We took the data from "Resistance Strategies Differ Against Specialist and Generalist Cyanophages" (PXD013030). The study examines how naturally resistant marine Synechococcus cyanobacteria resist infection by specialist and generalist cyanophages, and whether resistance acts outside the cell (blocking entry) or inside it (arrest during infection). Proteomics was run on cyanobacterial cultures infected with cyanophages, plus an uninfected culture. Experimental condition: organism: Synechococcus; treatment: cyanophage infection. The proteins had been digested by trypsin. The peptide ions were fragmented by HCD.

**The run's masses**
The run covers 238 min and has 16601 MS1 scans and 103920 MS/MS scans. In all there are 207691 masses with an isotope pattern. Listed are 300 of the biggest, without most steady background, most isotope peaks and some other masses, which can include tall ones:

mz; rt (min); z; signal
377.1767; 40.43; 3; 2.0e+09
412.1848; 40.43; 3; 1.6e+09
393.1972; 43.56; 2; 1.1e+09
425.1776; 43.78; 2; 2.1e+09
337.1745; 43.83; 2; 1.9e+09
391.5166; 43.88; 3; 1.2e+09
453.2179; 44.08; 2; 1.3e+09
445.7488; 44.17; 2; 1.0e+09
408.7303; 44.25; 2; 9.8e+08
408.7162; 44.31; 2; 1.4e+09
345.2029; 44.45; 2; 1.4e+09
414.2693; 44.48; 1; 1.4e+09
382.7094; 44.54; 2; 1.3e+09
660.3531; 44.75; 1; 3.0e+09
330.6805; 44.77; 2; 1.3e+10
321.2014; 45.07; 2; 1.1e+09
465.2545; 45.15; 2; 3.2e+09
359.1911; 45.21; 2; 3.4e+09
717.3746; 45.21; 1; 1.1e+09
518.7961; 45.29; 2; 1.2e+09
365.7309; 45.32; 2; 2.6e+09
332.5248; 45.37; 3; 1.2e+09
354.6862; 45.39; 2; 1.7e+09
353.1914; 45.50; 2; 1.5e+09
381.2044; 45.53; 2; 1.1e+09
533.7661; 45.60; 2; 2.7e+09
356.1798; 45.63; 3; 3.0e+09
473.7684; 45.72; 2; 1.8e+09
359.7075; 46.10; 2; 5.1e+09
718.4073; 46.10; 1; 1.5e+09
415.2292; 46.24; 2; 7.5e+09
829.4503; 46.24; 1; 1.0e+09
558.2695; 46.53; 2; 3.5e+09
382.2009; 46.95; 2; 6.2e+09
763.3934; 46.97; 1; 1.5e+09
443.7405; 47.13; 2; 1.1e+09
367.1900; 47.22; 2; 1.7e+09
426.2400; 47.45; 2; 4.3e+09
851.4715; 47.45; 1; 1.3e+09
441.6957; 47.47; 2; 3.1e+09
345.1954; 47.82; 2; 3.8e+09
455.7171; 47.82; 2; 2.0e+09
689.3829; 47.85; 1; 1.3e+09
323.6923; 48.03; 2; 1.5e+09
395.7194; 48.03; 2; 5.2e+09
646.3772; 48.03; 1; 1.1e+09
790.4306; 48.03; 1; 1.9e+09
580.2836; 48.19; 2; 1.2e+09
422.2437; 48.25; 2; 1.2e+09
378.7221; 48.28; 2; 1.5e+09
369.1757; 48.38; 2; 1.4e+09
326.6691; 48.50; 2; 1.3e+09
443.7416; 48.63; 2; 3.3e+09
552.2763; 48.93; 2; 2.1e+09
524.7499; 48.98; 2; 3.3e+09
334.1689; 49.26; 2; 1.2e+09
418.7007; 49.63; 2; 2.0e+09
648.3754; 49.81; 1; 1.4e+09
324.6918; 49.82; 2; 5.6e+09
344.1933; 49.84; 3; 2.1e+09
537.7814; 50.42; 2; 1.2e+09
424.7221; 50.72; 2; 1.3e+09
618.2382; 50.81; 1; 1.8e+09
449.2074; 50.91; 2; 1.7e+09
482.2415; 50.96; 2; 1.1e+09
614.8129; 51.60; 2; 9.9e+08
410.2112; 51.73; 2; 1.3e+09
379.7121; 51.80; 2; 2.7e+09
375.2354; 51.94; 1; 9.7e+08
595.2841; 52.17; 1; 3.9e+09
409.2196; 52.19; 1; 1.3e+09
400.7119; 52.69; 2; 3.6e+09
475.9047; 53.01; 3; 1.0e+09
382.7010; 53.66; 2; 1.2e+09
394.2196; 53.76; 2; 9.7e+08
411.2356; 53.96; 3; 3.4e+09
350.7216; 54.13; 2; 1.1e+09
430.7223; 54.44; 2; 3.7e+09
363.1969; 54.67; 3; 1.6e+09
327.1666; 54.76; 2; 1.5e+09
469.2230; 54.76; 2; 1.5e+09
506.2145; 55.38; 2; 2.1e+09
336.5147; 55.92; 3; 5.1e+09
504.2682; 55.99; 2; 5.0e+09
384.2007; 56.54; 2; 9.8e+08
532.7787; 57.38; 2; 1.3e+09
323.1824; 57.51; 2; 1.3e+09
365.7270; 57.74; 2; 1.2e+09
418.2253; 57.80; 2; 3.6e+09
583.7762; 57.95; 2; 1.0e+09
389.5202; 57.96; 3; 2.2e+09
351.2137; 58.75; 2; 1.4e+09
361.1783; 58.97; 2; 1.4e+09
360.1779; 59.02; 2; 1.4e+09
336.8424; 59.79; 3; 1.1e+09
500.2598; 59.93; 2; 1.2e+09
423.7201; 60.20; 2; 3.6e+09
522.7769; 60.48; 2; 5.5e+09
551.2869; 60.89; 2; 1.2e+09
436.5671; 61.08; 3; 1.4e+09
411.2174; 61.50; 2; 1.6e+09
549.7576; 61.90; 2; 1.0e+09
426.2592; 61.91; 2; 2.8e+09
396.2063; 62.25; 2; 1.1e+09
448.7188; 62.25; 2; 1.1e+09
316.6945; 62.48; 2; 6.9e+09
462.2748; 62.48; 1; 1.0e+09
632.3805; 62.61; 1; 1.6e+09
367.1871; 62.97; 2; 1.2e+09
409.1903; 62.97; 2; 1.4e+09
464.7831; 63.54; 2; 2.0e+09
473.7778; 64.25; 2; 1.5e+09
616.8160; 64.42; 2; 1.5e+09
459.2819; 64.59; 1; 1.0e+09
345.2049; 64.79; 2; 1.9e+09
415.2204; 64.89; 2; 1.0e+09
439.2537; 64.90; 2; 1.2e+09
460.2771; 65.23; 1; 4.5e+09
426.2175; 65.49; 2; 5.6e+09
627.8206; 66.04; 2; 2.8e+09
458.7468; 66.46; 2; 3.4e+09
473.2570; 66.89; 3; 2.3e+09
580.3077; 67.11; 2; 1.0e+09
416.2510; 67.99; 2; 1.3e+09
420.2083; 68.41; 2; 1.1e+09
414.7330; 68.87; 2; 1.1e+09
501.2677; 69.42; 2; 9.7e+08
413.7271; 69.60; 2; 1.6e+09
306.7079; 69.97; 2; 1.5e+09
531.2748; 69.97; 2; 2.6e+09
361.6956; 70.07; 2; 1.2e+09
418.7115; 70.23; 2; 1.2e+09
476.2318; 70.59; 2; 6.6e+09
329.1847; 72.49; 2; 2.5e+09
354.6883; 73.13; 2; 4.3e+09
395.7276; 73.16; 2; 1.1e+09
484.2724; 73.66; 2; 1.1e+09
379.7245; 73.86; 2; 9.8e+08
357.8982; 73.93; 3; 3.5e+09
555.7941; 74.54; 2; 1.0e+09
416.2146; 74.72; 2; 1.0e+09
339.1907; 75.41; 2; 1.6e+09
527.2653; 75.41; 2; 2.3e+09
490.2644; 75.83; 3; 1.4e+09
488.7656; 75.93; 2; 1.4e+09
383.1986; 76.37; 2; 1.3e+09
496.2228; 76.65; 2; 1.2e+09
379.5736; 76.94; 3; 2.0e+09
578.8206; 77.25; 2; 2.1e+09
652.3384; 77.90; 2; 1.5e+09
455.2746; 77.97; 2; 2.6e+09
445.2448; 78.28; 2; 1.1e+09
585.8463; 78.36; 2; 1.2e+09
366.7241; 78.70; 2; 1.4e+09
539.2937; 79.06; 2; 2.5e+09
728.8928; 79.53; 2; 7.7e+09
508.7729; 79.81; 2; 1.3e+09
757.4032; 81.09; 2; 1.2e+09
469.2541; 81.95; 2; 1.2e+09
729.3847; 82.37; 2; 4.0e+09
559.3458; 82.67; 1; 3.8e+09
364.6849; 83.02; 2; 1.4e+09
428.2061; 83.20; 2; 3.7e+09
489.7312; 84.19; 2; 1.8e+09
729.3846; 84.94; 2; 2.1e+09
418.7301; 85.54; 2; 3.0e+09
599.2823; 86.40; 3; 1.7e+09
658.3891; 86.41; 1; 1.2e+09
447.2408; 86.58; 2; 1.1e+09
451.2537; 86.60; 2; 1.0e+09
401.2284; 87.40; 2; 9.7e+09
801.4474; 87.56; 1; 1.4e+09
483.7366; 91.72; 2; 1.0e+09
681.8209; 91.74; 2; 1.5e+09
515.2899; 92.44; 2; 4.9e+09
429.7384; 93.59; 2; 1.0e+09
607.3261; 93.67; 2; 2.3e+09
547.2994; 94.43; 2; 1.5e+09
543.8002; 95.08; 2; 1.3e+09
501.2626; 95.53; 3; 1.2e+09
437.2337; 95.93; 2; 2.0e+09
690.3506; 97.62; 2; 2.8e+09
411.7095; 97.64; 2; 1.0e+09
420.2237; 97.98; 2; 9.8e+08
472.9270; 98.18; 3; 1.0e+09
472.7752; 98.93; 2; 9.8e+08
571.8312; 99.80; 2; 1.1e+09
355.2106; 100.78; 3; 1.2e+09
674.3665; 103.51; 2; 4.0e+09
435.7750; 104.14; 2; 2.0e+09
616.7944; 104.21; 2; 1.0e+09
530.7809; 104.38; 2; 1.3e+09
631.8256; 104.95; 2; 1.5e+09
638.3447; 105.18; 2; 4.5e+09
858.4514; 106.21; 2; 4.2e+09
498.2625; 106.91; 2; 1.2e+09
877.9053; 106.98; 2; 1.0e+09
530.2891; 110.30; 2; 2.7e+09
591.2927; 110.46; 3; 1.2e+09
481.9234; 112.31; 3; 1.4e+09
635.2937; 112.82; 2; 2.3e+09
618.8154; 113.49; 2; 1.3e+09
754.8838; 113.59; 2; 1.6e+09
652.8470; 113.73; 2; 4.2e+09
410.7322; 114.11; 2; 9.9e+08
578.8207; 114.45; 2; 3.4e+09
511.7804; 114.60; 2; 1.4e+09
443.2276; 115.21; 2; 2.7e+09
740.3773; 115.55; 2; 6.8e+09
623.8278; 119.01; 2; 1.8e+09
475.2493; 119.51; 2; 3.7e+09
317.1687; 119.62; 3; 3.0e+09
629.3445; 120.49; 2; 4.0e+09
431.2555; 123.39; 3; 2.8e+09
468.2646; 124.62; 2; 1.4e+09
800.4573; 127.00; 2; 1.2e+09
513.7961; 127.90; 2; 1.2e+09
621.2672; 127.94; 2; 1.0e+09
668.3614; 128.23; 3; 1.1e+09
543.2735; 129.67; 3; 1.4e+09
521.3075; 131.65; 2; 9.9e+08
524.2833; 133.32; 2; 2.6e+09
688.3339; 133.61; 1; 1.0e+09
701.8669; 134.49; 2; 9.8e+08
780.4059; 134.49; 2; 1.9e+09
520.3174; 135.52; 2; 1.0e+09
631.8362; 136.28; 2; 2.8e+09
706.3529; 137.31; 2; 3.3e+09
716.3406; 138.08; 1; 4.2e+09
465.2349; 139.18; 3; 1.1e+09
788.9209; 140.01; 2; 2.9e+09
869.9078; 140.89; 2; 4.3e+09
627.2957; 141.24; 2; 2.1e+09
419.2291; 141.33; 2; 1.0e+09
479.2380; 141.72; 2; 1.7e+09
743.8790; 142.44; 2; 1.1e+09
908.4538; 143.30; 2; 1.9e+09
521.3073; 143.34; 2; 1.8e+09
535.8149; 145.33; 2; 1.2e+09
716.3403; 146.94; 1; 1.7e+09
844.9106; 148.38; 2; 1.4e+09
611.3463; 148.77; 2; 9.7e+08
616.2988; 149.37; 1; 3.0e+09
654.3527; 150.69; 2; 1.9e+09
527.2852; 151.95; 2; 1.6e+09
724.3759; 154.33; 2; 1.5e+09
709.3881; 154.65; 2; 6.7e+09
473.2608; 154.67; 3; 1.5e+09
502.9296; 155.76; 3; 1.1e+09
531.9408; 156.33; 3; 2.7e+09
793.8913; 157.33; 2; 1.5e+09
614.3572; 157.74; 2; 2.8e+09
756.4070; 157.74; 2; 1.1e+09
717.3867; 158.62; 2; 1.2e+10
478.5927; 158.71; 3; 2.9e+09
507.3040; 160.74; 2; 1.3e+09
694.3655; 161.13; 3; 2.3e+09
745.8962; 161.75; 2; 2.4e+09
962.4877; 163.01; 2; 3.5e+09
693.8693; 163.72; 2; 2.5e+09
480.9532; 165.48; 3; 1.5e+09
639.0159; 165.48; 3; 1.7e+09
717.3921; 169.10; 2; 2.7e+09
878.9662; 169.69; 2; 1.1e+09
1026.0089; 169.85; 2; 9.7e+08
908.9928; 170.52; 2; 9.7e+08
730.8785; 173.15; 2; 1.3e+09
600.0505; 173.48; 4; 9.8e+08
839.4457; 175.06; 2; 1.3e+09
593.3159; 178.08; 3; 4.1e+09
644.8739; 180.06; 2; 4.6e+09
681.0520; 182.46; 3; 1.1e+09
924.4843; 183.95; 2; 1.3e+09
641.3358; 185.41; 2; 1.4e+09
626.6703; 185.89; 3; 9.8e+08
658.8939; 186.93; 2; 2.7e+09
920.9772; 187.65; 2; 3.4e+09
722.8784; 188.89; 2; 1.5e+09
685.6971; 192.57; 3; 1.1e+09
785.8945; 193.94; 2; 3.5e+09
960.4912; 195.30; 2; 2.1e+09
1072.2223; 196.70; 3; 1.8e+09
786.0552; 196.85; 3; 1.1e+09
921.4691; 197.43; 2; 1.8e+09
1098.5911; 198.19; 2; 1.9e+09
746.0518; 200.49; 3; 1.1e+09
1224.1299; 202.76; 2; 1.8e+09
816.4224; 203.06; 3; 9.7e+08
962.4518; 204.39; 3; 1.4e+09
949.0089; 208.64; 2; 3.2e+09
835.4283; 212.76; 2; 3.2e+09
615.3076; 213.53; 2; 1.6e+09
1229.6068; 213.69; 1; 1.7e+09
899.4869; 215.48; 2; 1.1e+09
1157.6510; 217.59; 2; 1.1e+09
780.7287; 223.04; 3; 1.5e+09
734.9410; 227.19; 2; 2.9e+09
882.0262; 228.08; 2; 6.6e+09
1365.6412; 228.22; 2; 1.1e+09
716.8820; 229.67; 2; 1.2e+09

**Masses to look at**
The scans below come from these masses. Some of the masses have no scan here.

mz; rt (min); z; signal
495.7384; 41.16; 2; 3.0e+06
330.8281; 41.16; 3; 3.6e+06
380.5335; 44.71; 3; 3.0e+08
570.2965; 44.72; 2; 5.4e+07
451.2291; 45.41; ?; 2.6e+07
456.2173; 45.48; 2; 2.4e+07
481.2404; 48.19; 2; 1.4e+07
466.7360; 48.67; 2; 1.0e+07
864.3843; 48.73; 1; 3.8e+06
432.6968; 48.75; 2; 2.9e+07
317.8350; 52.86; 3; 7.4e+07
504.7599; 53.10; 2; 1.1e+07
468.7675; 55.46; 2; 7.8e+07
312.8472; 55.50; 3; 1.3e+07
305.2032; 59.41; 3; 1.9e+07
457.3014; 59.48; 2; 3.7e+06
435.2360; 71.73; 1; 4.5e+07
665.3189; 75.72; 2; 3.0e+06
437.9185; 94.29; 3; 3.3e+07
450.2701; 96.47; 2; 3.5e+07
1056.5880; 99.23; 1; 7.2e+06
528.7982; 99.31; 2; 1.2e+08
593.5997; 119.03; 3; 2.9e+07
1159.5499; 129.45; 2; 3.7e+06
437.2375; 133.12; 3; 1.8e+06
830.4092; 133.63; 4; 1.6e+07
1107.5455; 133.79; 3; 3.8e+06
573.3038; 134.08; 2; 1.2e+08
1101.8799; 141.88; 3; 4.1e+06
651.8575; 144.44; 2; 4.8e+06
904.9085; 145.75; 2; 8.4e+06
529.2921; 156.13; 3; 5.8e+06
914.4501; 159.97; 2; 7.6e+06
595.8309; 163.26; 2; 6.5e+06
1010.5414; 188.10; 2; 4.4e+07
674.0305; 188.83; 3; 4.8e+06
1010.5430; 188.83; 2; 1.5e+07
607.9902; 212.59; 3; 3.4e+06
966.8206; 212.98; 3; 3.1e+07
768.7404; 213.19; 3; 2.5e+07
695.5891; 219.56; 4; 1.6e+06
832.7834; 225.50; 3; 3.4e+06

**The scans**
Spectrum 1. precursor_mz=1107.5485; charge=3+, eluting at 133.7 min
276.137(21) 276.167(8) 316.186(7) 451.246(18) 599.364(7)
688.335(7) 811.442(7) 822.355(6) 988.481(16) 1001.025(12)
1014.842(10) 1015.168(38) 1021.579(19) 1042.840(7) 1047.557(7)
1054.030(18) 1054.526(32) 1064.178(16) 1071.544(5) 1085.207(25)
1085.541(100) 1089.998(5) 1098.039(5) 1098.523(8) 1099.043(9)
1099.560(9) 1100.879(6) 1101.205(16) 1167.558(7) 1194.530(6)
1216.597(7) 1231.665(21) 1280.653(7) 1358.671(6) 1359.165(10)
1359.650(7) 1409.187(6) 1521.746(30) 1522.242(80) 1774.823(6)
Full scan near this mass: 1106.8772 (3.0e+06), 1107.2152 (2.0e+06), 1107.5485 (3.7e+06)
What each peak is: 276.167 y2 +TR; 451.246 y8++; 988.481 y19++; 1216.597 y23++; 1358.671 y26++ +GQV; 1409.187 y27++ +T; 276.137 b2 +KM[Oxidation]; 1521.746 b29++; 1085.207 precursor-CH4SO+++; 1100.879 precursor-NH3+++; 1085.541 precursor-CH4SO+++ M+1; 1101.205 precursor-NH3+++ M+1; 1359.165 y26++ M+1; 1522.242 b29++ M+1
Interpretation: KM[Oxidation]PQTGQVVLEDGVEVGC[Carbamidomethyl]GSTIDRPSVGETR isolated at M+3
Match confidence: 0.60

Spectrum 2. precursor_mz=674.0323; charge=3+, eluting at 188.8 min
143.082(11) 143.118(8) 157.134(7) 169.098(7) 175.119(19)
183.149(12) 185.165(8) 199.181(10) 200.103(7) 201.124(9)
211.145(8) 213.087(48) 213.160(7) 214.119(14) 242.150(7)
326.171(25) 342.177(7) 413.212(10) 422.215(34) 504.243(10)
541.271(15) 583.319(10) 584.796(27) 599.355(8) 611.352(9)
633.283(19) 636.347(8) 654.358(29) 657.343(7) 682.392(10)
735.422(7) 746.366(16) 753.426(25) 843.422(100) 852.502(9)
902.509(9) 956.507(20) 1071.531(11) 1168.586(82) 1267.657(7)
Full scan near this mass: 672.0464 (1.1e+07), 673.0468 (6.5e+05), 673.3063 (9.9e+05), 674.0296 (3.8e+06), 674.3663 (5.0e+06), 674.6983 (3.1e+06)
What each peak is: 175.119 y1 +R; 504.243 y4 +EAE; 633.283 y5 +E; 746.366 y6 +L; 843.422 y7 +P; 422.215 y7++; 956.507 y8 +L; 1071.531 y9 +D; 1168.586 y10 +P; 584.796 y10++; 1267.657 y11 +V; 143.082 b2 +AA; 214.119 b3 +A; 342.177 b5 +AG; 413.212 b6 +A; 541.271 b8 +AG; 654.358 b9 +L; 753.426 b10 +V; 852.502 b11 +V; 636.347 b9-H2O; 735.422 b10-H2O; 183.149 LP-CO internal; 185.165 LV-CO internal; 200.103 AAG internal; 211.145 LP internal; 213.087 PD internal; 213.160 LV internal; 242.150 AGL internal; 326.171 PDL internal
Interpretation: AAAAGAAGLVVPDLPLEEAER
Match confidence: 0.99

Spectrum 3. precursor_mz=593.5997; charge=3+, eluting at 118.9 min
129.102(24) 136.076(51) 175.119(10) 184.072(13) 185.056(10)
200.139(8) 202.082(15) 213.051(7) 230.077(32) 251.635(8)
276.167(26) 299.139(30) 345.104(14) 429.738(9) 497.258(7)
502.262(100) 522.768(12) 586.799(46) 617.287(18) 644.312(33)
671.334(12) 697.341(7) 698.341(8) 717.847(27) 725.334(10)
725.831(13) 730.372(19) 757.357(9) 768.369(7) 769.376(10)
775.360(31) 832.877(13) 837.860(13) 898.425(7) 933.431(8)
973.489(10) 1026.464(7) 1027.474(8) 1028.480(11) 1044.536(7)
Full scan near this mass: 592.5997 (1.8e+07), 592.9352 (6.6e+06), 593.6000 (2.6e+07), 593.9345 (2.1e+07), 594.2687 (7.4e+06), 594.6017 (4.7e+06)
What each peak is: 175.119 y1 +R; 276.167 y2 +T; 502.262 y4 +PE; 251.635 y4++; 617.287 y5 +D; 730.372 y6 +L; 429.738 y7++ +K; 973.489 y8 +D; 1044.536 y9 +A; 522.768 y9++; 586.799 y11++ +GA; 644.312 y12++ +D; 717.847 y13++ +F; 775.360 y14++ +D; 832.877 y15++ +D; 230.077 b2 +ND; 345.104 b3 +D; 213.051 b2-NH3; 202.082 a2
Interpretation: NDDFDGAADKLDPETR
Match confidence: 0.99

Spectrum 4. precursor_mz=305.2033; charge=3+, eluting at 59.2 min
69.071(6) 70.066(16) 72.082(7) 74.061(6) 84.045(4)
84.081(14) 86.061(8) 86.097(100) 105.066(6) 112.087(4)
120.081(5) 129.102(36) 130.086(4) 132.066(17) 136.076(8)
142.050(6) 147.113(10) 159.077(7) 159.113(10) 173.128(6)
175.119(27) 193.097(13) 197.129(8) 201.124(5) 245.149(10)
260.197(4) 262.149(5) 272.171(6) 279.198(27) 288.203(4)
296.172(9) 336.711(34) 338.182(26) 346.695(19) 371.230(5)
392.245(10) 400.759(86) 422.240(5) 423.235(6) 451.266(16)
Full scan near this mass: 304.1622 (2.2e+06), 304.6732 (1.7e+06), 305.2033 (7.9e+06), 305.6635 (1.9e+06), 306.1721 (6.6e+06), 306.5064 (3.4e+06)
What each peak is: 175.119 y1 +R; 279.198 y4++ +ILR; 336.711 y5++ +D; 400.759 y6++ +K; 392.245 y6-NH3++; 84.081 K-NH3 immonium; 86.097 L/I immonium; 112.087 R-NH3 immonium
Interpretation: IKDILRR
Match confidence: 0.95

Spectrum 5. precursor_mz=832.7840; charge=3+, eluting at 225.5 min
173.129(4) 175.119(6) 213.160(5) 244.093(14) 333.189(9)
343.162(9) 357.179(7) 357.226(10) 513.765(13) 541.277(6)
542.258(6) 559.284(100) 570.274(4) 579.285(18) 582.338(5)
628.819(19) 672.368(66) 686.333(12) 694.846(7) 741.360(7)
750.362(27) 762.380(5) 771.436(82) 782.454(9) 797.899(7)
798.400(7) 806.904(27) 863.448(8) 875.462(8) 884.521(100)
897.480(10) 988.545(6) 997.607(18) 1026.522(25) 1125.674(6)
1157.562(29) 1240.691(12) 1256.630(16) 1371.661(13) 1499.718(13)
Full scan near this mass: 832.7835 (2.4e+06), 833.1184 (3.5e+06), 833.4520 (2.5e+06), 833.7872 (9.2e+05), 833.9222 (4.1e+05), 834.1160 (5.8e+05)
What each peak is: 175.119 y1 +R; 333.189 y3 +GT; 559.284 y5 +PE; 672.368 y6 +L; 771.436 y7 +V; 884.521 y8 +L; 997.607 y9 +I; 1125.674 y10 +Q; 1240.691 y11 +D; 357.226 b3 +SIR; 582.338 b5 +PQ; 782.454 b7 +SI; 897.480 b8 +D; 1026.522 b9 +E; 513.765 b9++; 1157.562 b10 +M; 579.285 b10++; 1256.630 b11 +V; 628.819 b11++; 1371.661 b12 +D; 686.333 b12++; 1499.718 b13 +Q; 750.362 b13++; 806.904 b14++ +I; 863.448 b15++ +L; 541.277 y5-H2O; 542.258 y5-NH3; 570.274 b10-H2O++; 741.360 b13-H2O++; 797.899 b14-H2O++; 173.129 a2; 213.160 LV internal; 244.093 DQ internal; 343.162 VDQ internal; 357.179 DQI internal; 798.400 b14-H2O++ M+1
Interpretation: SIRPQSIDEMVDQILVLPEGTR
Match confidence: 0.90

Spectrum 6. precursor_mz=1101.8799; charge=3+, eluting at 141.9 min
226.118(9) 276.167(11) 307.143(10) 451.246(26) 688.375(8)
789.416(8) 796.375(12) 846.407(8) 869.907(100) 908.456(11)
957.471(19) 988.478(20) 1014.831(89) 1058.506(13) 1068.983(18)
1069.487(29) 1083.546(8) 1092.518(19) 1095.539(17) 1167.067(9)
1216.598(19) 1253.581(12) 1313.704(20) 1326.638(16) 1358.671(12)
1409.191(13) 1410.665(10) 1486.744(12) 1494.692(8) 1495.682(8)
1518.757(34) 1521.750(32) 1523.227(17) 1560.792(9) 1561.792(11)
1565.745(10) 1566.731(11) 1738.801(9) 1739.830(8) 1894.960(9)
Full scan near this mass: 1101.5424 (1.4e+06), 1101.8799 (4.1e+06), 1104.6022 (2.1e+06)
What each peak is: 276.167 y2 +TR; 451.246 y8++; 796.375 y15++; 988.478 y19++; 1167.067 y22++ +LED; 1216.598 y23++ +V; 1358.671 y26++ +GQV; 1409.191 y27++ +T; 1521.750 y29++ +PQ; 1014.831 y29+++; 1095.539 precursor-NH3+++
Interpretation: KMPQTGQVVLEDGVEVGC[Carbamidomethyl]GSTIDRPSVGETR isolated at M+2
Match confidence: 0.90

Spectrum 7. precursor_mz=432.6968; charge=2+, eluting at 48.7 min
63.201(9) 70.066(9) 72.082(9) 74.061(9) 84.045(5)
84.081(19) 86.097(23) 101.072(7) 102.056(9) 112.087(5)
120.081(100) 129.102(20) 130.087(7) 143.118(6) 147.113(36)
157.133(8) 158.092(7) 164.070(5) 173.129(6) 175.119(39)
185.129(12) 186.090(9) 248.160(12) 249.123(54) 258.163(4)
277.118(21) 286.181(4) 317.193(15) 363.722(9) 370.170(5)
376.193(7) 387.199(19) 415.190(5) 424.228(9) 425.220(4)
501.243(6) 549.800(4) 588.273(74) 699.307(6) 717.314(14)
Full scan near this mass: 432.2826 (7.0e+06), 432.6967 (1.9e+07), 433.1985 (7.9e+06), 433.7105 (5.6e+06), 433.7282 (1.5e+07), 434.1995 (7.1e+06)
What each peak is: 175.119 y1 +R; 387.199 y3 +PD; 501.243 y4 +N; 588.273 y5 +S; 717.314 y6 +E; 277.118 b2 +FE; 158.092 y1-NH3; 370.170 y3-NH3; 699.307 y6-H2O; 249.123 a2; 70.066 P immonium; 84.045 E-H2O immonium; 102.056 E immonium; 112.087 R-NH3 immonium; 120.081 F immonium
Interpretation: FESNPDR
Match confidence: 0.99

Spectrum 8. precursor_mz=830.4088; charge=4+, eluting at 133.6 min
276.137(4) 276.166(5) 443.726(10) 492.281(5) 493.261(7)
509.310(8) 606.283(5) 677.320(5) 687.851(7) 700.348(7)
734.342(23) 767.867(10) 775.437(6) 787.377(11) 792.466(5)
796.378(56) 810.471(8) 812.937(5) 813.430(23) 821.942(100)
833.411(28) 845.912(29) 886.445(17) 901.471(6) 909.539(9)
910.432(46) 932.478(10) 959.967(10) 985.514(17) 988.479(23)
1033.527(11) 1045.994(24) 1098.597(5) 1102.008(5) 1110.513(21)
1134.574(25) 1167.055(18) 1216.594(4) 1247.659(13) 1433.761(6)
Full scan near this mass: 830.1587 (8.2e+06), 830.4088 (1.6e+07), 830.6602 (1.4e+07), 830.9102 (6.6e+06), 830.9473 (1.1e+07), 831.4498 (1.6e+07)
What each peak is: 276.166 y2 +TR; 687.851 y13++; 767.867 y14++ +C[Carbamidomethyl]; 796.378 y15++ +G; 845.912 y16++ +V; 910.432 y17++ +E; 959.967 y18++ +V; 988.479 y19++ +G; 1045.994 y20++ +D; 1110.513 y21++ +E; 1167.055 y22++ +L; 1216.594 y23++ +V; 276.137 b2 +KM[Oxidation]; 787.377 b7; 886.445 b8 +V; 443.726 b8++; 985.514 b9 +V; 493.261 b9++; 1098.597 b10 +L; 700.348 b13++ +EDG; 1102.008 y21-NH3++
Interpretation: KM[Oxidation]PQTGQVVLEDGVEVGC[Carbamidomethyl]GSTIDRPSVGETR isolated at M+1
Match confidence: 0.98

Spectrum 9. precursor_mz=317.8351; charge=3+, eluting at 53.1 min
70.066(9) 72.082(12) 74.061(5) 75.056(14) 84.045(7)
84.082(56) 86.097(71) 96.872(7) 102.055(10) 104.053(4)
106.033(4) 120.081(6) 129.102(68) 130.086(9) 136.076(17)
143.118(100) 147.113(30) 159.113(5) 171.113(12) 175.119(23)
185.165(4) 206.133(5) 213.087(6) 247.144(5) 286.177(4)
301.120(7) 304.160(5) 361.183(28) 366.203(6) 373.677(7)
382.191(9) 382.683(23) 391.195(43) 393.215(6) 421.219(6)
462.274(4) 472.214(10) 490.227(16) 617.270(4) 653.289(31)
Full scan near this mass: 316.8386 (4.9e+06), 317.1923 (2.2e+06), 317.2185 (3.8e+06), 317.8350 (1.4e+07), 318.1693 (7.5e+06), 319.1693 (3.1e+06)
What each peak is: 175.119 y1 +R; 304.160 y2 +E; 361.183 y3 +G; 490.227 y4 +E; 653.289 y5 +Y; 391.195 y6++ +K; 171.113 b2 +GI; 462.274 b4 +KY; 472.214 y4-H2O; 382.191 y6-H2O++; 382.683 y6-NH3++; 143.118 a2; 84.045 E-H2O immonium; 84.082 K-NH3 immonium; 86.097 L/I immonium; 102.055 E immonium; 136.076 Y immonium
Interpretation: GIKYEGER
Match confidence: 0.99

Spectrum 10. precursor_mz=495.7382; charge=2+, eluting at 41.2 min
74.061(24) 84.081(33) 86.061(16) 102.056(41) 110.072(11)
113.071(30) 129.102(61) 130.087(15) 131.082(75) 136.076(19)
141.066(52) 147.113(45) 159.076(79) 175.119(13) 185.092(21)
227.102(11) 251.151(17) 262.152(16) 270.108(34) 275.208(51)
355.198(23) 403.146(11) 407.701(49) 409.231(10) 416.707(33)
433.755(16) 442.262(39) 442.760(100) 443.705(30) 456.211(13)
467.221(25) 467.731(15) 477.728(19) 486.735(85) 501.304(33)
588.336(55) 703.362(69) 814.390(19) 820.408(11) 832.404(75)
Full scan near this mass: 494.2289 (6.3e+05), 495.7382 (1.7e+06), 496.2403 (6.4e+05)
What each peak is: 147.113 y1 +K; 275.208 y2 +K; 501.304 y4 +PE; 588.336 y5 +S; 703.362 y6 +D; 832.404 y7 +E; 416.707 y7++; 159.076 b2 +GT; 403.146 b4 +ED; 129.102 y1-H2O; 130.087 y1-NH3; 814.390 y7-H2O; 407.701 y7-H2O++; 141.066 b2-H2O; 270.108 b3-H2O; 131.082 a2; 486.735 precursor-H2O++; 185.092 SP internal; 227.102 PE internal; 355.198 PEK internal; 74.061 T immonium; 84.081 K-NH3 immonium; 102.056 E immonium
Interpretation: GTEDSPEKK
Match confidence: 0.90

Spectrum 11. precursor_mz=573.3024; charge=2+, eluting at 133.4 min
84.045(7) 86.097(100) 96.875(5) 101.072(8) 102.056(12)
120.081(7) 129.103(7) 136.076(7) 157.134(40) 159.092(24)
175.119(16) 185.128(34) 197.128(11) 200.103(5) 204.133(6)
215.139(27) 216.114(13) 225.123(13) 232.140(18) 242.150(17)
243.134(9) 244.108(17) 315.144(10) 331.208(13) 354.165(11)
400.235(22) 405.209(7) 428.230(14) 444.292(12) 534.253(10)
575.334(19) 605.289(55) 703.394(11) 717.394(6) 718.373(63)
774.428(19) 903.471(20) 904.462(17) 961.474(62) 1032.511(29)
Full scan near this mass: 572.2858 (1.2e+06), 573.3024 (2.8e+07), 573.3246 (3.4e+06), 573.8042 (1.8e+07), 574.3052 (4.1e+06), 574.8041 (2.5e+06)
What each peak is: 175.119 y1 +R; 405.209 y3 +TE; 534.253 y4 +E; 605.289 y5 +A; 718.373 y6 +L; 961.474 y8 +GW; 1032.511 y9 +A; 185.128 b2 +IA; 242.150 b3 +G; 428.230 b4 +W; 157.134 a2; 400.235 a4; 216.114 GW-CO internal; 244.108 GW internal; 315.144 AGW internal; 84.045 E-H2O immonium; 86.097 L/I immonium; 102.056 E immonium; 159.092 W immonium
Interpretation: IAGWLAETER
Match confidence: 0.99

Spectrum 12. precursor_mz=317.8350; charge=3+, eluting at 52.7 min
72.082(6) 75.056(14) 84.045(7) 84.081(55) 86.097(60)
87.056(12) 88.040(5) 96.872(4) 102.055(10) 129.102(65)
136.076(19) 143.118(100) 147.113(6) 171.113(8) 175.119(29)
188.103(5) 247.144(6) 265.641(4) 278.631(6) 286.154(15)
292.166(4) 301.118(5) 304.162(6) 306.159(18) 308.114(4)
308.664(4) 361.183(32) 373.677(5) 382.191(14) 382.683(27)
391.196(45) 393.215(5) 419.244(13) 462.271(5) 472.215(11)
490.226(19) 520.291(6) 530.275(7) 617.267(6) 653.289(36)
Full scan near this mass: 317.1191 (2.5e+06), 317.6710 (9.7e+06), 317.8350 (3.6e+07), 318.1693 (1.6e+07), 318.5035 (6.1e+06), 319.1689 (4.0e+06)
Same precursor as scan 9 and at about the same time. Recurring here: that scan's b2, b4, y1, y2, y3, y4, y5 and y6++.
What each peak is: 175.119 y1 +R; 304.162 y2 +E; 361.183 y3 +G; 490.226 y4 +E; 653.289 y5 +Y; 391.196 y6++ +K; 171.113 b2 +GI; 462.271 b4 +KY; 286.154 y2-H2O; 472.215 y4-H2O; 382.191 y6-H2O++; 382.683 y6-NH3++; 143.118 a2; 292.166 KY internal; 84.045 E-H2O immonium; 84.081 K-NH3 immonium; 86.097 L/I immonium; 102.055 E immonium; 136.076 Y immonium
Interpretation: GIKYEGER
Match confidence: 0.99

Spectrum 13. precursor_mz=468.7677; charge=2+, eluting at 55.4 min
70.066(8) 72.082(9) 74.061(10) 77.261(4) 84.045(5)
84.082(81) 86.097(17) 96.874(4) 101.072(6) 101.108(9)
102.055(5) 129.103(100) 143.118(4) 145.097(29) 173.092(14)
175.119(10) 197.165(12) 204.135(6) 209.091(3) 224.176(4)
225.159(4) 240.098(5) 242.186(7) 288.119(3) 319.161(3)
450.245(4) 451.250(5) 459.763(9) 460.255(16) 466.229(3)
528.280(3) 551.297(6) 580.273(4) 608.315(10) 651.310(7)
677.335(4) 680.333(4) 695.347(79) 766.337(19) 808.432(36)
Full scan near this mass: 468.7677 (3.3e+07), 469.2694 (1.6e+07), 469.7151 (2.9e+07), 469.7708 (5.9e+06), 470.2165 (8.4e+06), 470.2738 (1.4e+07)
What each peak is: 175.119 y1 +R; 450.245 y3 +QF; 551.297 y4 +T; 608.315 y5 +G; 695.347 y6 +S; 808.432 y7 +L; 242.186 b2 +KL; 677.335 y6-H2O; 224.176 b2-H2O; 225.159 b2-NH3; 101.108 a1; 459.763 precursor-H2O++; 460.255 precursor-NH3++; 74.061 T immonium; 84.045 Q-NH3 immonium; 84.082 K-NH3 immonium; 86.097 L/I immonium; 101.072 Q immonium
Interpretation: KLSGTQFR
Match confidence: 0.99
Further peaks fit a co-eluting peptide: TADANFDGK, 2+, precursor 469.71. Ions: 173.092 b2; 204.135 y2; 288.119 b3; 319.161 y3; 466.229 y4; 580.273 y5; 651.310 y6; 766.337 y7

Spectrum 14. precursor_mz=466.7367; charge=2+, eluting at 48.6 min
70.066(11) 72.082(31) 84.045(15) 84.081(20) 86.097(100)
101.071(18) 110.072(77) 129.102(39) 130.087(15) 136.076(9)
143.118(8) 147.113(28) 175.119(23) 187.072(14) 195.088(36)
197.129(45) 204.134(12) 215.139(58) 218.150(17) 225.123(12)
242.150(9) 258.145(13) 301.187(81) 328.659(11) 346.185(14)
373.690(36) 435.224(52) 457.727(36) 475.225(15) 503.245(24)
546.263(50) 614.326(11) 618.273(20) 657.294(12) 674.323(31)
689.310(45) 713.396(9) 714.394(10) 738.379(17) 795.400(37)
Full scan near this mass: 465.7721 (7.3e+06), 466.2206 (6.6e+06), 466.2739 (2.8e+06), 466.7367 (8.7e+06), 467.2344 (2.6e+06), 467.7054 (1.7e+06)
What each peak is: 175.119 y1 +R; 346.185 y3 +GN; 475.225 y4 +E; 546.263 y5 +A; 674.323 y6 +Q; 258.145 b3 +SGL; 657.294 y6-NH3; 328.659 y6-H2O++; 84.045 E-H2O immonium; 86.097 L/I immonium; 101.071 Q immonium
Interpretation: SGLQAEGNR isolated at M+1
Match confidence: 0.90
Further peaks fit a co-eluting peptide: EIADSDPGK, 2+, precursor 466.22. Ions: 147.113 y1; 204.134 y2; 301.187 y3; 503.245 y5; 618.273 y6; 689.310 y7

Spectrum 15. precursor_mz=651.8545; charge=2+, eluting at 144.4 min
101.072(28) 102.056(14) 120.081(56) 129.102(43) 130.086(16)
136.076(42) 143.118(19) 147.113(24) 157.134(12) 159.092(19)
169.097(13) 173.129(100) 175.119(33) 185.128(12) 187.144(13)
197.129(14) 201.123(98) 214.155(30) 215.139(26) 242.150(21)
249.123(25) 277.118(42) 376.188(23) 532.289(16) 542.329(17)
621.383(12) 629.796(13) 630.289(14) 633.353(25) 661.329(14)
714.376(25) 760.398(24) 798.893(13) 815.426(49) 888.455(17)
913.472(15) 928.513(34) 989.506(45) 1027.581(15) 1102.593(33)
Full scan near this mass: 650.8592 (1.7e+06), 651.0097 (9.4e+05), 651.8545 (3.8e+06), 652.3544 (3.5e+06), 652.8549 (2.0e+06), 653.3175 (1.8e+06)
What each peak is: 147.113 y1 +K; 532.289 y4 +AWQ; 661.329 y5 +E; 760.398 y6 +V; 888.455 y7 +Q; 989.506 y8 +T; 1102.593 y9 +I; 201.123 b2 +TV; 129.102 y1-H2O; 130.086 y1-NH3; 173.129 a2; 101.072 Q immonium; 102.056 E immonium; 159.092 W immonium
Interpretation: TVITQVEAWQK
Match confidence: 0.99

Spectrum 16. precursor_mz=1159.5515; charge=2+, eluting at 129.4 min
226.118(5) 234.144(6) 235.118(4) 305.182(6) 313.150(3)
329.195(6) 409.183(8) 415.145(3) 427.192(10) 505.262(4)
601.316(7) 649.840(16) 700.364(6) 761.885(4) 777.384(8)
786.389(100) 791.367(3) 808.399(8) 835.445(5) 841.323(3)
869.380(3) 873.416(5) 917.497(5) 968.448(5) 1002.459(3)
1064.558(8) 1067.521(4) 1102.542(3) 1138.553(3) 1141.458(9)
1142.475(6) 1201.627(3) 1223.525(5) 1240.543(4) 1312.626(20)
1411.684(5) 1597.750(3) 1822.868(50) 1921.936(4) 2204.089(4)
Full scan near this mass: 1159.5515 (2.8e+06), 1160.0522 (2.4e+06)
What each peak is: 873.416 y7; 1002.459 y8 +E; 1312.626 y12; 1411.684 y13 +V; 1597.750 y15 +AD; 1822.868 y18 +PGA; 1921.936 y19 +V; 2204.089 y22 +PNA; 1102.542 y22++; 226.118 PGA internal
Interpretation: NPNAVPGAADVPAAAEGQQQEQR
Match confidence: 0.90

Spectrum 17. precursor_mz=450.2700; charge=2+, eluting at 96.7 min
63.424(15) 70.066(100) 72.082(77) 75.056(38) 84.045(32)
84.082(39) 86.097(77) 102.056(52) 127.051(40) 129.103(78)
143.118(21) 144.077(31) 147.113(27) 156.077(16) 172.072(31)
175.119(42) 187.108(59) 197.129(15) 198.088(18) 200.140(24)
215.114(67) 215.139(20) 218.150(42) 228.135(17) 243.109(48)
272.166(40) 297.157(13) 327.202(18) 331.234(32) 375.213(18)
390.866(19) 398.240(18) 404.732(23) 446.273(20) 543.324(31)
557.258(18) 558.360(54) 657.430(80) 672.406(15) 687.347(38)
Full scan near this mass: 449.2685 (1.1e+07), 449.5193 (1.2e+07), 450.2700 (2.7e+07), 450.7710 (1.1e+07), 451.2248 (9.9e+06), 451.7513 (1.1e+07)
What each peak is: 147.113 y1 +K; 218.150 y2 +A; 331.234 y3 +L; 558.360 y5 +NI; 657.430 y6 +V; 172.072 b1 +[Carbamidomethyl]-N; 243.109 b2 +A; 129.103 y1-H2O; 200.140 y2-H2O; 144.077 a1; 215.114 a2; 327.202 VNI internal; 398.240 AVNI internal; 72.082 V immonium; 84.082 K-NH3 immonium; 86.097 L/I immonium
Interpretation: [Carbamidomethyl]-NAVNILAK
Match confidence: 0.90

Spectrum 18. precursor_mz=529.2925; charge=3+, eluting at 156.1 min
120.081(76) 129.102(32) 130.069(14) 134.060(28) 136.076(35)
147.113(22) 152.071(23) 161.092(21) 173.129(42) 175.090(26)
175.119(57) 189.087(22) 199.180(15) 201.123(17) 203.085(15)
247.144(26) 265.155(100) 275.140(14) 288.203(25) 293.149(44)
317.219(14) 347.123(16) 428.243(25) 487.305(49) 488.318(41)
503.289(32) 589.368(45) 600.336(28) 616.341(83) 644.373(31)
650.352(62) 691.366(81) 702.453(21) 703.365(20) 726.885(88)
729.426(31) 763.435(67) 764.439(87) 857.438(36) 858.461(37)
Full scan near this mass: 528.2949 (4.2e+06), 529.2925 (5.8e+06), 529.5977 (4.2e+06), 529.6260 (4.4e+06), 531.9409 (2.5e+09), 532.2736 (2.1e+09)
What each peak is: 175.119 y1 +R; 288.203 y2 +L; 616.341 y5 +EAQ; 729.426 y6 +L; 858.461 y7 +E; 600.336 b5; 857.438 b7 +QE; 120.081 b2-H2O++
Interpretation: KQTELQELEAQLR
Match confidence: 0.99

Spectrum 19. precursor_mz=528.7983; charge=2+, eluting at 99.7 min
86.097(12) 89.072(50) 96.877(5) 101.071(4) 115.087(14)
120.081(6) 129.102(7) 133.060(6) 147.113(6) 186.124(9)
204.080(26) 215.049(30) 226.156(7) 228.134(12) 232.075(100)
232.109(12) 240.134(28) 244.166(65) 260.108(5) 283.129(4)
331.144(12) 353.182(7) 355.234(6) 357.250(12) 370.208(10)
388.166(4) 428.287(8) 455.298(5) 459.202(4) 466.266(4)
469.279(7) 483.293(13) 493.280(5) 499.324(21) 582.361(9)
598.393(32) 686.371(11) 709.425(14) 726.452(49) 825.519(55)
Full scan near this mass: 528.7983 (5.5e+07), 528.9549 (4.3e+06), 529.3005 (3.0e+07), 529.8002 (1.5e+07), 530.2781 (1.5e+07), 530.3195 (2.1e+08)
What each peak is: 147.113 y1 +K; 244.166 y2 +P; 357.250 y3 +L; 428.287 y4 +A; 499.324 y5 +A; 598.393 y6 +V; 726.452 y7 +Q; 825.519 y8 +V; 493.280 y9++ +C[Carbamidomethyl]; 232.075 b2 +AC[Carbamidomethyl]; 331.144 b3 +V; 459.202 b4 +Q; 129.102 y1-H2O; 226.156 y2-H2O; 709.425 y7-NH3; 204.080 a2; 228.134 VQ internal; 232.109 C[Carbamidomethyl]V-CO internal; 260.108 C[Carbamidomethyl]V internal; 355.234 VAAL internal; 370.208 QVAA internal; 388.166 C[Carbamidomethyl]VQ internal; 86.097 L/I immonium; 101.071 Q immonium
Interpretation: AC[Carbamidomethyl]VQVAALPK
Match confidence: 0.99

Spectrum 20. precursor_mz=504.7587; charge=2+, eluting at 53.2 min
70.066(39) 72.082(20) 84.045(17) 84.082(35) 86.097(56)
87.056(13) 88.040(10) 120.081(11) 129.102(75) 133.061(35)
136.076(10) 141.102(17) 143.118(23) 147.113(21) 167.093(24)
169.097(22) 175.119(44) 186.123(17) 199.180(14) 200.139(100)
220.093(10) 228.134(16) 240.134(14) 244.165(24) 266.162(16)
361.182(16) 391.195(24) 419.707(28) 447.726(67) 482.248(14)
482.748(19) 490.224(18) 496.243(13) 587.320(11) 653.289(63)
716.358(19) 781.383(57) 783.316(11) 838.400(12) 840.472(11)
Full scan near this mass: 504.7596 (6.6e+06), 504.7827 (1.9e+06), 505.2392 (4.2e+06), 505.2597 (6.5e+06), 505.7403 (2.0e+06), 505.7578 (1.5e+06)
Against scan 9, the neutral mass is about 57.02 Da heavier. Recurring here: that scan's y1, y3, y4, y5 and y6++. Shifted by that mass: scan 9's b2 to 228.134.
What each peak is: 175.119 y1 +R; 361.182 y3 +GE; 490.224 y4 +E; 653.289 y5 +Y; 781.383 y6 +K; 391.195 y6++; 228.134 b2 +[Carbamidomethyl]-GI; 87.056 a1; 200.139 a2; 496.243 precursor-NH3++; 84.045 E-H2O immonium; 84.082 K-NH3 immonium; 86.097 L/I immonium; 136.076 Y immonium
Interpretation: [Carbamidomethyl]-GIKYEGER
Match confidence: 0.70

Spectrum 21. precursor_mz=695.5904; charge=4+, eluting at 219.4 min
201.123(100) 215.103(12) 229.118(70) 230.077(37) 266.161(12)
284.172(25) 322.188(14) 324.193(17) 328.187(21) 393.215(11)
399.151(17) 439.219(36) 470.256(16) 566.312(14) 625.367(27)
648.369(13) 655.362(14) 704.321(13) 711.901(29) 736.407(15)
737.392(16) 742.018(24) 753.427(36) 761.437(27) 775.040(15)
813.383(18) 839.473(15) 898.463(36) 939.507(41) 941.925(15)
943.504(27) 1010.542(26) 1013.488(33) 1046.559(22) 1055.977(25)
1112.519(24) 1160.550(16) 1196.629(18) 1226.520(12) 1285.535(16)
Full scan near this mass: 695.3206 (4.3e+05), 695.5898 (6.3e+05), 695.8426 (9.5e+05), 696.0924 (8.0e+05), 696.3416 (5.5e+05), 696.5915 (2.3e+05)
What each peak is: 284.172 y2 +HK; 625.367 y5 +ELV; 753.427 y6 +Q; 939.507 y7 +W; 470.256 y7++; 1010.542 y8 +A; 941.925 y16++; 1055.977 y18++ +DL; 704.321 y18+++; 1112.519 y19++ +L; 742.018 y19+++; 775.040 y20+++ +V; 813.383 y21+++ +D; 229.118 b2 +EV; 266.161 y2-H2O; 324.193 b3-H2O; 439.219 b4-H2O; 201.123 a2; 215.103 DV internal; 328.187 VLD internal
Interpretation: EVLDVLDLTDHDSDMAAWQELVHK
Match confidence: 0.90

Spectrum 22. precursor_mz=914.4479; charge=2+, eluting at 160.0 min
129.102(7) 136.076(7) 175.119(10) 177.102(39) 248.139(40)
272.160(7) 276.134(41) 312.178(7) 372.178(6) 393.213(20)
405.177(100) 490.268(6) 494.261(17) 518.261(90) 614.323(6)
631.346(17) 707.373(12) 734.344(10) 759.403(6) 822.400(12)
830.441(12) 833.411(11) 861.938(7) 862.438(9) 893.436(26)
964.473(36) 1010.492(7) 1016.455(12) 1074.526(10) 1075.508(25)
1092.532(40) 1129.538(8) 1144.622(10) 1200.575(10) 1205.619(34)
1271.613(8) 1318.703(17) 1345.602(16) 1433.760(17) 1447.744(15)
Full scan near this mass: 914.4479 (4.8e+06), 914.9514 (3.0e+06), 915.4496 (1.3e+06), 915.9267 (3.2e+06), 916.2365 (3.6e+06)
What each peak is: no assignments
Interpretation: unknown

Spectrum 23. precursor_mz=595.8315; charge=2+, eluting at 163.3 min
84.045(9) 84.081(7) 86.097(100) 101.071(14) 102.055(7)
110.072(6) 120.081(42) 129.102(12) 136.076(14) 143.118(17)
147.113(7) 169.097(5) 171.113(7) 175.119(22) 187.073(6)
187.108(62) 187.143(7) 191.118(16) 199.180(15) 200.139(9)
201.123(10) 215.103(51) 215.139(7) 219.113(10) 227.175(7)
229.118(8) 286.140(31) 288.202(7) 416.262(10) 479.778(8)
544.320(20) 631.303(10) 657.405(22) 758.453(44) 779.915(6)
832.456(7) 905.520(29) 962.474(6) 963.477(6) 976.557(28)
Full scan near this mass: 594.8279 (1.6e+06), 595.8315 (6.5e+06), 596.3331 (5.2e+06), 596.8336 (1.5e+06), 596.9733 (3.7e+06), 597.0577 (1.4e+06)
What each peak is: 175.119 y1 +R; 288.202 y2 +L; 416.262 y3 +Q; 544.320 y4 +Q; 657.405 y5 +L; 758.453 y6 +T; 905.520 y7 +F; 976.557 y8 +A; 215.103 b2 +DV; 286.140 b3 +A; 479.778 y8-H2O++; 187.108 a2; 143.118 VA-CO internal; 171.113 VA internal; 187.143 TL-CO internal; 191.118 AF-CO internal; 215.139 TL internal; 219.113 AF internal; 84.045 Q-NH3 immonium; 86.097 L/I immonium; 101.071 Q immonium; 120.081 F immonium
Interpretation: DVAFTLQQLR
Match confidence: 0.99

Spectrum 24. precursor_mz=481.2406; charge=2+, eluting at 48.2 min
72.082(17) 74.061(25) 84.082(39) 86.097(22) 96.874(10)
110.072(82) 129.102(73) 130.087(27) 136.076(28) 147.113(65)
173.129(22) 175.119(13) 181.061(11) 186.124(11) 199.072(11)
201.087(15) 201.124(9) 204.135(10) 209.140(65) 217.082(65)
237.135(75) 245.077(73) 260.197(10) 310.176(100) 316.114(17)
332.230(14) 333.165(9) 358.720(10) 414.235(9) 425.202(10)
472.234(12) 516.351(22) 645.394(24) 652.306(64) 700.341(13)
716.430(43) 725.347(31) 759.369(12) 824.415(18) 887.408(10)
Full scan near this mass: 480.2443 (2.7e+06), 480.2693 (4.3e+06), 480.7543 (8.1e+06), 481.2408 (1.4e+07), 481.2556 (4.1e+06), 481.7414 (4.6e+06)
What each peak is: 147.113 y1 +K; 310.176 y2 +Y; 425.202 y3 +D; 725.347 y6 +NSV; 824.415 y7 +V; 237.135 b2 +HV; 652.306 b6; 129.102 y1-H2O; 130.087 y1-NH3; 333.165 b3-H2O; 209.140 a2; 472.234 precursor-H2O++; 72.082 V immonium; 84.082 K-NH3 immonium; 110.072 H immonium; 136.076 Y immonium
Interpretation: HVNSVDYK
Match confidence: 0.99

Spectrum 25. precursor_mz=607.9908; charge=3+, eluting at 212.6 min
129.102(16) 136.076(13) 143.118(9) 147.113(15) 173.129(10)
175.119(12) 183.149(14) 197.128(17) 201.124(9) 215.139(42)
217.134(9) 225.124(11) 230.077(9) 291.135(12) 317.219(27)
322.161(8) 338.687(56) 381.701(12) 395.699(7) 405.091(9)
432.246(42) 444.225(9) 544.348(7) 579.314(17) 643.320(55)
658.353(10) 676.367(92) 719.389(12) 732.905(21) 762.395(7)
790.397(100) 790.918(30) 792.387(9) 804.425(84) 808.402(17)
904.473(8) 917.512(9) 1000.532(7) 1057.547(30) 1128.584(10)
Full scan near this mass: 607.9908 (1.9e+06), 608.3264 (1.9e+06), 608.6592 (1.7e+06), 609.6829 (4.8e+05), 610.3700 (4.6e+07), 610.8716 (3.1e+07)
What each peak is: 147.113 y1 +K; 317.219 y3 +GL; 432.246 y4 +N[Deamidated]; 579.314 y5 +F; 676.367 y6 +P; 338.687 y6++; 804.425 y8 +GA; 917.512 y9 +I; 732.905 y13++; 808.402 b6; 129.102 y1-H2O; 225.124 b2-H2O; 643.320 b5-H2O; 322.161 b5-H2O++; 395.699 b6-H2O++; 444.225 b7-H2O++; 1000.532 b8-H2O; 1057.547 b9-H2O; 1128.584 b10-H2O; 215.139 a2
Interpretation: ELDFRFPIGAPFN[Deamidated]GLK
Match confidence: 0.99

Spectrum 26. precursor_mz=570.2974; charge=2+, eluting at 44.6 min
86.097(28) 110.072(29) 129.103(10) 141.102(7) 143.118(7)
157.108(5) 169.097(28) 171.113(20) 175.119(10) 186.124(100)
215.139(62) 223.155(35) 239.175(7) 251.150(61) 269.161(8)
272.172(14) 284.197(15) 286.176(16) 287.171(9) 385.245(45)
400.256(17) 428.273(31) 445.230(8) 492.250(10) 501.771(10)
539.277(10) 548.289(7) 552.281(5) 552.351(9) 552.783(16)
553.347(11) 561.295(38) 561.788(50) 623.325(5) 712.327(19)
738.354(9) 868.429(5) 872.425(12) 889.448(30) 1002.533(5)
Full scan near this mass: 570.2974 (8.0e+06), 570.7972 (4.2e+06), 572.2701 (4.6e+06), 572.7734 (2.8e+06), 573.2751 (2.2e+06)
What each peak is: 175.119 y1 +R; 272.172 y2 +P; 428.273 y3 +R; 889.448 y8; 445.230 y8++; 1002.533 y9 +L; 501.771 y9++; 251.150 b2 +HL; 712.327 b7; 868.429 b8 +R; 157.108 y1-H2O; 872.425 y8-NH3; 223.155 a2; 561.295 precursor-H2O++; 561.788 precursor-NH3++; 215.139 LT internal; 86.097 L/I immonium; 110.072 H immonium
Interpretation: HLTGTSDRPR
Match confidence: 0.90

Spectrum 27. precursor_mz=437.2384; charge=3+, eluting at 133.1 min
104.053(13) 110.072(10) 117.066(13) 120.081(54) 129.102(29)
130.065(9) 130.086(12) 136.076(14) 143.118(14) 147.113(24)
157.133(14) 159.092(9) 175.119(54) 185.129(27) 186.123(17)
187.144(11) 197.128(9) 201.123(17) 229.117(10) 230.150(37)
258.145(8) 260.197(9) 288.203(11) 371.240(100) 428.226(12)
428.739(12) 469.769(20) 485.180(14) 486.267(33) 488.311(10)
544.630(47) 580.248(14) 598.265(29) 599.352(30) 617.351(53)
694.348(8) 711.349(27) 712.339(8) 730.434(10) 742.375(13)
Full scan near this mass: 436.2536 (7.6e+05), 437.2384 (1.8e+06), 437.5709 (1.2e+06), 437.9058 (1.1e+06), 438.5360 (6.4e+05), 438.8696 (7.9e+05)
What each peak is: 175.119 y1 +R; 371.240 y3 +PV; 186.123 y3++; 486.267 y4 +D; 599.352 y5 +L; 485.180 b4; 598.265 b5 +L; 711.349 b6 +L; 104.053 M immonium; 110.072 H immonium
Interpretation: MHDTLLLDPVR
Match confidence: 0.99

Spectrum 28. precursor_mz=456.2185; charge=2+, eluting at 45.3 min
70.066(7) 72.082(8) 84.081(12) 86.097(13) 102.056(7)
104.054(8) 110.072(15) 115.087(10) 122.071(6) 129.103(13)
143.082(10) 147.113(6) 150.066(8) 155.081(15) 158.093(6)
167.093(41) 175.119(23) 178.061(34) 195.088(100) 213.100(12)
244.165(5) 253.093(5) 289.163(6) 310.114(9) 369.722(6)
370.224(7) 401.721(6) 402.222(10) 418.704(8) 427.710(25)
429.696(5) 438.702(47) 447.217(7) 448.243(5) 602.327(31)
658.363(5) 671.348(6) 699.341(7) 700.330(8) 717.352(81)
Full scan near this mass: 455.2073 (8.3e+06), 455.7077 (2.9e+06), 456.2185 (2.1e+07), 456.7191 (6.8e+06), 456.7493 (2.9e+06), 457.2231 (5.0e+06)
What each peak is: 175.119 y1 +R; 602.327 y5; 717.352 y6 +N[Deamidated]; 427.710 y7++ +H; 195.088 b2 +GH; 310.114 b3 +N[Deamidated]; 158.093 y1-NH3; 699.341 y6-H2O; 700.330 y6-NH3; 418.704 y7-H2O++; 167.093 a2; 447.217 precursor-H2O++; 253.093 HN[Deamidated] internal; 86.097 L/I immonium; 102.056 E immonium; 110.072 H immonium
Interpretation: GHN[Deamidated]GLQER
Match confidence: 0.95

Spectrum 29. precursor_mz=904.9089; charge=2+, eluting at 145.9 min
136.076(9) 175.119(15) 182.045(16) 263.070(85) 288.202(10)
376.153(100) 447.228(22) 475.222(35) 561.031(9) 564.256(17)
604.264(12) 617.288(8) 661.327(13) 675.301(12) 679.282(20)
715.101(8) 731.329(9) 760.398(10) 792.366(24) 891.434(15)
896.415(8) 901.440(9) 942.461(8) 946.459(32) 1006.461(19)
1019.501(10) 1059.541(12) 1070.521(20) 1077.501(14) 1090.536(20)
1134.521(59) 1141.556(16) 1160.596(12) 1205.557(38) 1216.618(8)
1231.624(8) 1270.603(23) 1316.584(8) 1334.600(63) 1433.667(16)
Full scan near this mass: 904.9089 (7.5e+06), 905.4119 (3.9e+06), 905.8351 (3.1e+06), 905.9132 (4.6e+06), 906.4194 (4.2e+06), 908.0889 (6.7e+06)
What each peak is: 175.119 y1 +R; 564.256 y4 +NQM[Oxidation]; 679.282 y5 +D; 792.366 y6 +L; 891.434 y7 +V; 1006.461 y8 +D; 1077.501 y9 +A; 1134.521 y10 +G; 1205.557 y11 +A; 1334.600 y12 +E; 1433.667 y13 +V; 263.070 b2 +DM[Oxidation]; 376.153 b3 +L; 475.222 b4 +V; 604.264 b5 +E; 675.301 b6 +A; 942.461 y8-CH4SO; 1070.521 y10-CH4SO; 1141.556 y11-CH4SO; 1270.603 y12-CH4SO; 1316.584 y12-H2O; 447.228 a4
Interpretation: DM[Oxidation]LVEAGADVLDNQM[Oxidation]R
Match confidence: 0.99

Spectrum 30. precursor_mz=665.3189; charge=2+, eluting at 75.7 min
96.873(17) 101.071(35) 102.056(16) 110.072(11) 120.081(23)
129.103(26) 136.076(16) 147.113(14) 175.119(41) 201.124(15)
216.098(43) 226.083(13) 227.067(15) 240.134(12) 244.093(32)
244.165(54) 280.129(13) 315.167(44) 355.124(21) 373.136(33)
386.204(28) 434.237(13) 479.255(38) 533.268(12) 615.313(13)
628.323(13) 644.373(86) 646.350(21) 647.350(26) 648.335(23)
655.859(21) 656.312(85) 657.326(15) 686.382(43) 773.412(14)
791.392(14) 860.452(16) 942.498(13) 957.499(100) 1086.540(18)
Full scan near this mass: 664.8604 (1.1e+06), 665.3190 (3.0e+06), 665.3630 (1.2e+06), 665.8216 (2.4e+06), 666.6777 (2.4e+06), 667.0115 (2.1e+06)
What each peak is: 175.119 y1 +R; 434.237 y4 +SAT; 644.373 y6 +PL; 773.412 y7 +E; 860.452 y8 +S; 957.499 y9 +P; 479.255 y9++; 1086.540 y10 +E; 244.093 b2 +QD; 373.136 b3 +E; 226.083 b2-H2O; 227.067 b2-NH3; 355.124 b3-H2O; 101.071 a1; 216.098 a2; 656.312 precursor-H2O++; 201.124 LS internal; 102.056 E immonium
Interpretation: QDEPSEPLSATR
Match confidence: 0.99

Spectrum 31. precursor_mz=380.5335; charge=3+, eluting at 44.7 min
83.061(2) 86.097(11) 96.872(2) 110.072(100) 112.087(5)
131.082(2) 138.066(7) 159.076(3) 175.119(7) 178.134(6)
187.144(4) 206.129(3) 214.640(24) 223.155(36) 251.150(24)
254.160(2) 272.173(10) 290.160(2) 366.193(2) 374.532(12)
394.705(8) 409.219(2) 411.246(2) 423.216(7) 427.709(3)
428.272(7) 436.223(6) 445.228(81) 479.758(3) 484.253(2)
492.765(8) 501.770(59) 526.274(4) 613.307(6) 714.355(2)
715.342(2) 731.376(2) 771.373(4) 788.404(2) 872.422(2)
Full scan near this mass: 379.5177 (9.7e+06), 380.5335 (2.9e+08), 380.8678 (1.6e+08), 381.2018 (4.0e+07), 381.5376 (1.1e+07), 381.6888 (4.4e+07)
Same neutral mass as scan 26, in a different charge state and at about the same time. The peaks in common include that scan's b2, y1, y2, y3, y8++ and y9++.
What each peak is: 175.119 y1 +R; 272.173 y2 +P; 428.272 y3 +R; 214.640 y3++; 731.376 y6 +TSD; 366.193 y6++; 788.404 y7 +G; 394.705 y7++; 445.228 y8++ +T; 501.770 y9++ +L; 251.150 b2 +HL; 409.219 b4 +TG; 254.160 y2-H2O; 411.246 y3-NH3; 206.129 y3-NH3++; 526.274 y4-NH3; 613.307 y5-NH3; 714.355 y6-NH3; 771.373 y7-NH3; 872.422 y8-NH3; 436.223 y8-H2O++; 492.765 y9-H2O++; 223.155 a2; 374.532 precursor-H2O+++; 131.082 TG-CO internal; 159.076 TG internal; 86.097 L/I immonium; 110.072 H immonium; 112.087 R-NH3 immonium
Interpretation: HLTGTSDRPR
Match confidence: 0.90

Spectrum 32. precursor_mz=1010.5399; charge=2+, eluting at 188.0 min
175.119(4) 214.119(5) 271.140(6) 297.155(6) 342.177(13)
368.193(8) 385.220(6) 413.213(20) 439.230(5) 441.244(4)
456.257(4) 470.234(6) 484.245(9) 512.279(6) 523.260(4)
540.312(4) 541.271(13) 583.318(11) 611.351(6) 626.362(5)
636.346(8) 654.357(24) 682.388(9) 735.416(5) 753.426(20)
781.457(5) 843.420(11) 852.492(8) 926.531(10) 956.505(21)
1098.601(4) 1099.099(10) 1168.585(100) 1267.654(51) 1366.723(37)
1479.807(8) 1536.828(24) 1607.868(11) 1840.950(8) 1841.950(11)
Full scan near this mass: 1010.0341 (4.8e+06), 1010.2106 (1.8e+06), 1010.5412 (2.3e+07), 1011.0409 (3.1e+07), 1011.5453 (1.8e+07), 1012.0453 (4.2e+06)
The same neutral mass as scan 2, in a different charge state. Shared peaks include scan 2's b9, b10, b11, y1, y7, y8, y10 and y11.
What each peak is: 175.119 y1 +R; 843.420 y7; 956.505 y8 +L; 1168.585 y10 +PD; 1267.654 y11 +V; 1366.723 y12 +V; 1479.807 y13 +L; 1536.828 y14 +G; 1607.868 y15 +A; 214.119 b3 +AAA; 342.177 b5 +AG; 413.213 b6 +A; 541.271 b8 +AG; 654.357 b9 +L; 753.426 b10 +V; 852.492 b11 +V; 523.260 b8-H2O; 636.346 b9-H2O; 735.416 b10-H2O; 385.220 a6; 626.362 a9; 271.140 AAAG internal
Interpretation: AAAAGAAGLVVPDLPLEEAER
Match confidence: 0.99

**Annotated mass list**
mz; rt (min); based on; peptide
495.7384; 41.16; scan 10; GTEDSPEKK
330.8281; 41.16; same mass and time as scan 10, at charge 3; GTEDSPEKK
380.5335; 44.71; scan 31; HLTGTSDRPR
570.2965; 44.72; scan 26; HLTGTSDRPR
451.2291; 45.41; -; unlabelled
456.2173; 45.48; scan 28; GHN[Deamidated]GLQER
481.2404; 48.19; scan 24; HVNSVDYK
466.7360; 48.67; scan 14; SGLQAEGNR isolated at M+1
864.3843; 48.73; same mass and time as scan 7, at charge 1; FESNPDR
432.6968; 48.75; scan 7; FESNPDR
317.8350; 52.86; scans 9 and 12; GIKYEGER
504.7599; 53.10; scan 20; [Carbamidomethyl]-GIKYEGER (uncertain)
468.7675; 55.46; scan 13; KLSGTQFR
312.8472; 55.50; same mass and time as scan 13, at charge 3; KLSGTQFR
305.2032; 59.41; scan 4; IKDILRR
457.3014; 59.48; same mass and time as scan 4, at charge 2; IKDILRR
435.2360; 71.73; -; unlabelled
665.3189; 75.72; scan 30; QDEPSEPLSATR
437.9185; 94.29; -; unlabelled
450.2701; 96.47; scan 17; [Carbamidomethyl]-NAVNILAK
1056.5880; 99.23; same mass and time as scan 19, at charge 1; AC[Carbamidomethyl]VQVAALPK
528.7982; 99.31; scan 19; AC[Carbamidomethyl]VQVAALPK
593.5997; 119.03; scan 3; NDDFDGAADKLDPETR
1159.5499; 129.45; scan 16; NPNAVPGAADVPAAAEGQQQEQR
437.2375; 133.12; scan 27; MHDTLLLDPVR
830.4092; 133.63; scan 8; KM[Oxidation]PQTGQVVLEDGVEVGC[Carbamidomethyl]GSTIDRPSVGETR isolated at M+1
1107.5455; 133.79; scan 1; KM[Oxidation]PQTGQVVLEDGVEVGC[Carbamidomethyl]GSTIDRPSVGETR isolated at M+3 (uncertain)
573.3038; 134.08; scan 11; IAGWLAETER
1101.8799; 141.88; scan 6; KMPQTGQVVLEDGVEVGC[Carbamidomethyl]GSTIDRPSVGETR isolated at M+2
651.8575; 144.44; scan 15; TVITQVEAWQK
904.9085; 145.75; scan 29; DM[Oxidation]LVEAGADVLDNQM[Oxidation]R
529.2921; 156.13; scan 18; KQTELQELEAQLR
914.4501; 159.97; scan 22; unlabelled
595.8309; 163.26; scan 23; DVAFTLQQLR
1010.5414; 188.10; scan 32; AAAAGAAGLVVPDLPLEEAER
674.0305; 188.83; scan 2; AAAAGAAGLVVPDLPLEEAER
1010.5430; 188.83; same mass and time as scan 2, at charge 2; AAAAGAAGLVVPDLPLEEAER
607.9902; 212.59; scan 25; ELDFRFPIGAPFN[Deamidated]GLK
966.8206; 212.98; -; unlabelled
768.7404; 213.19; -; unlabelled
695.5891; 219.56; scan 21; EVLDVLDLTDHDSDMAAWQELVHK
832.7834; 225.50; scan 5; SIRPQSIDEMVDQILVLPEGTR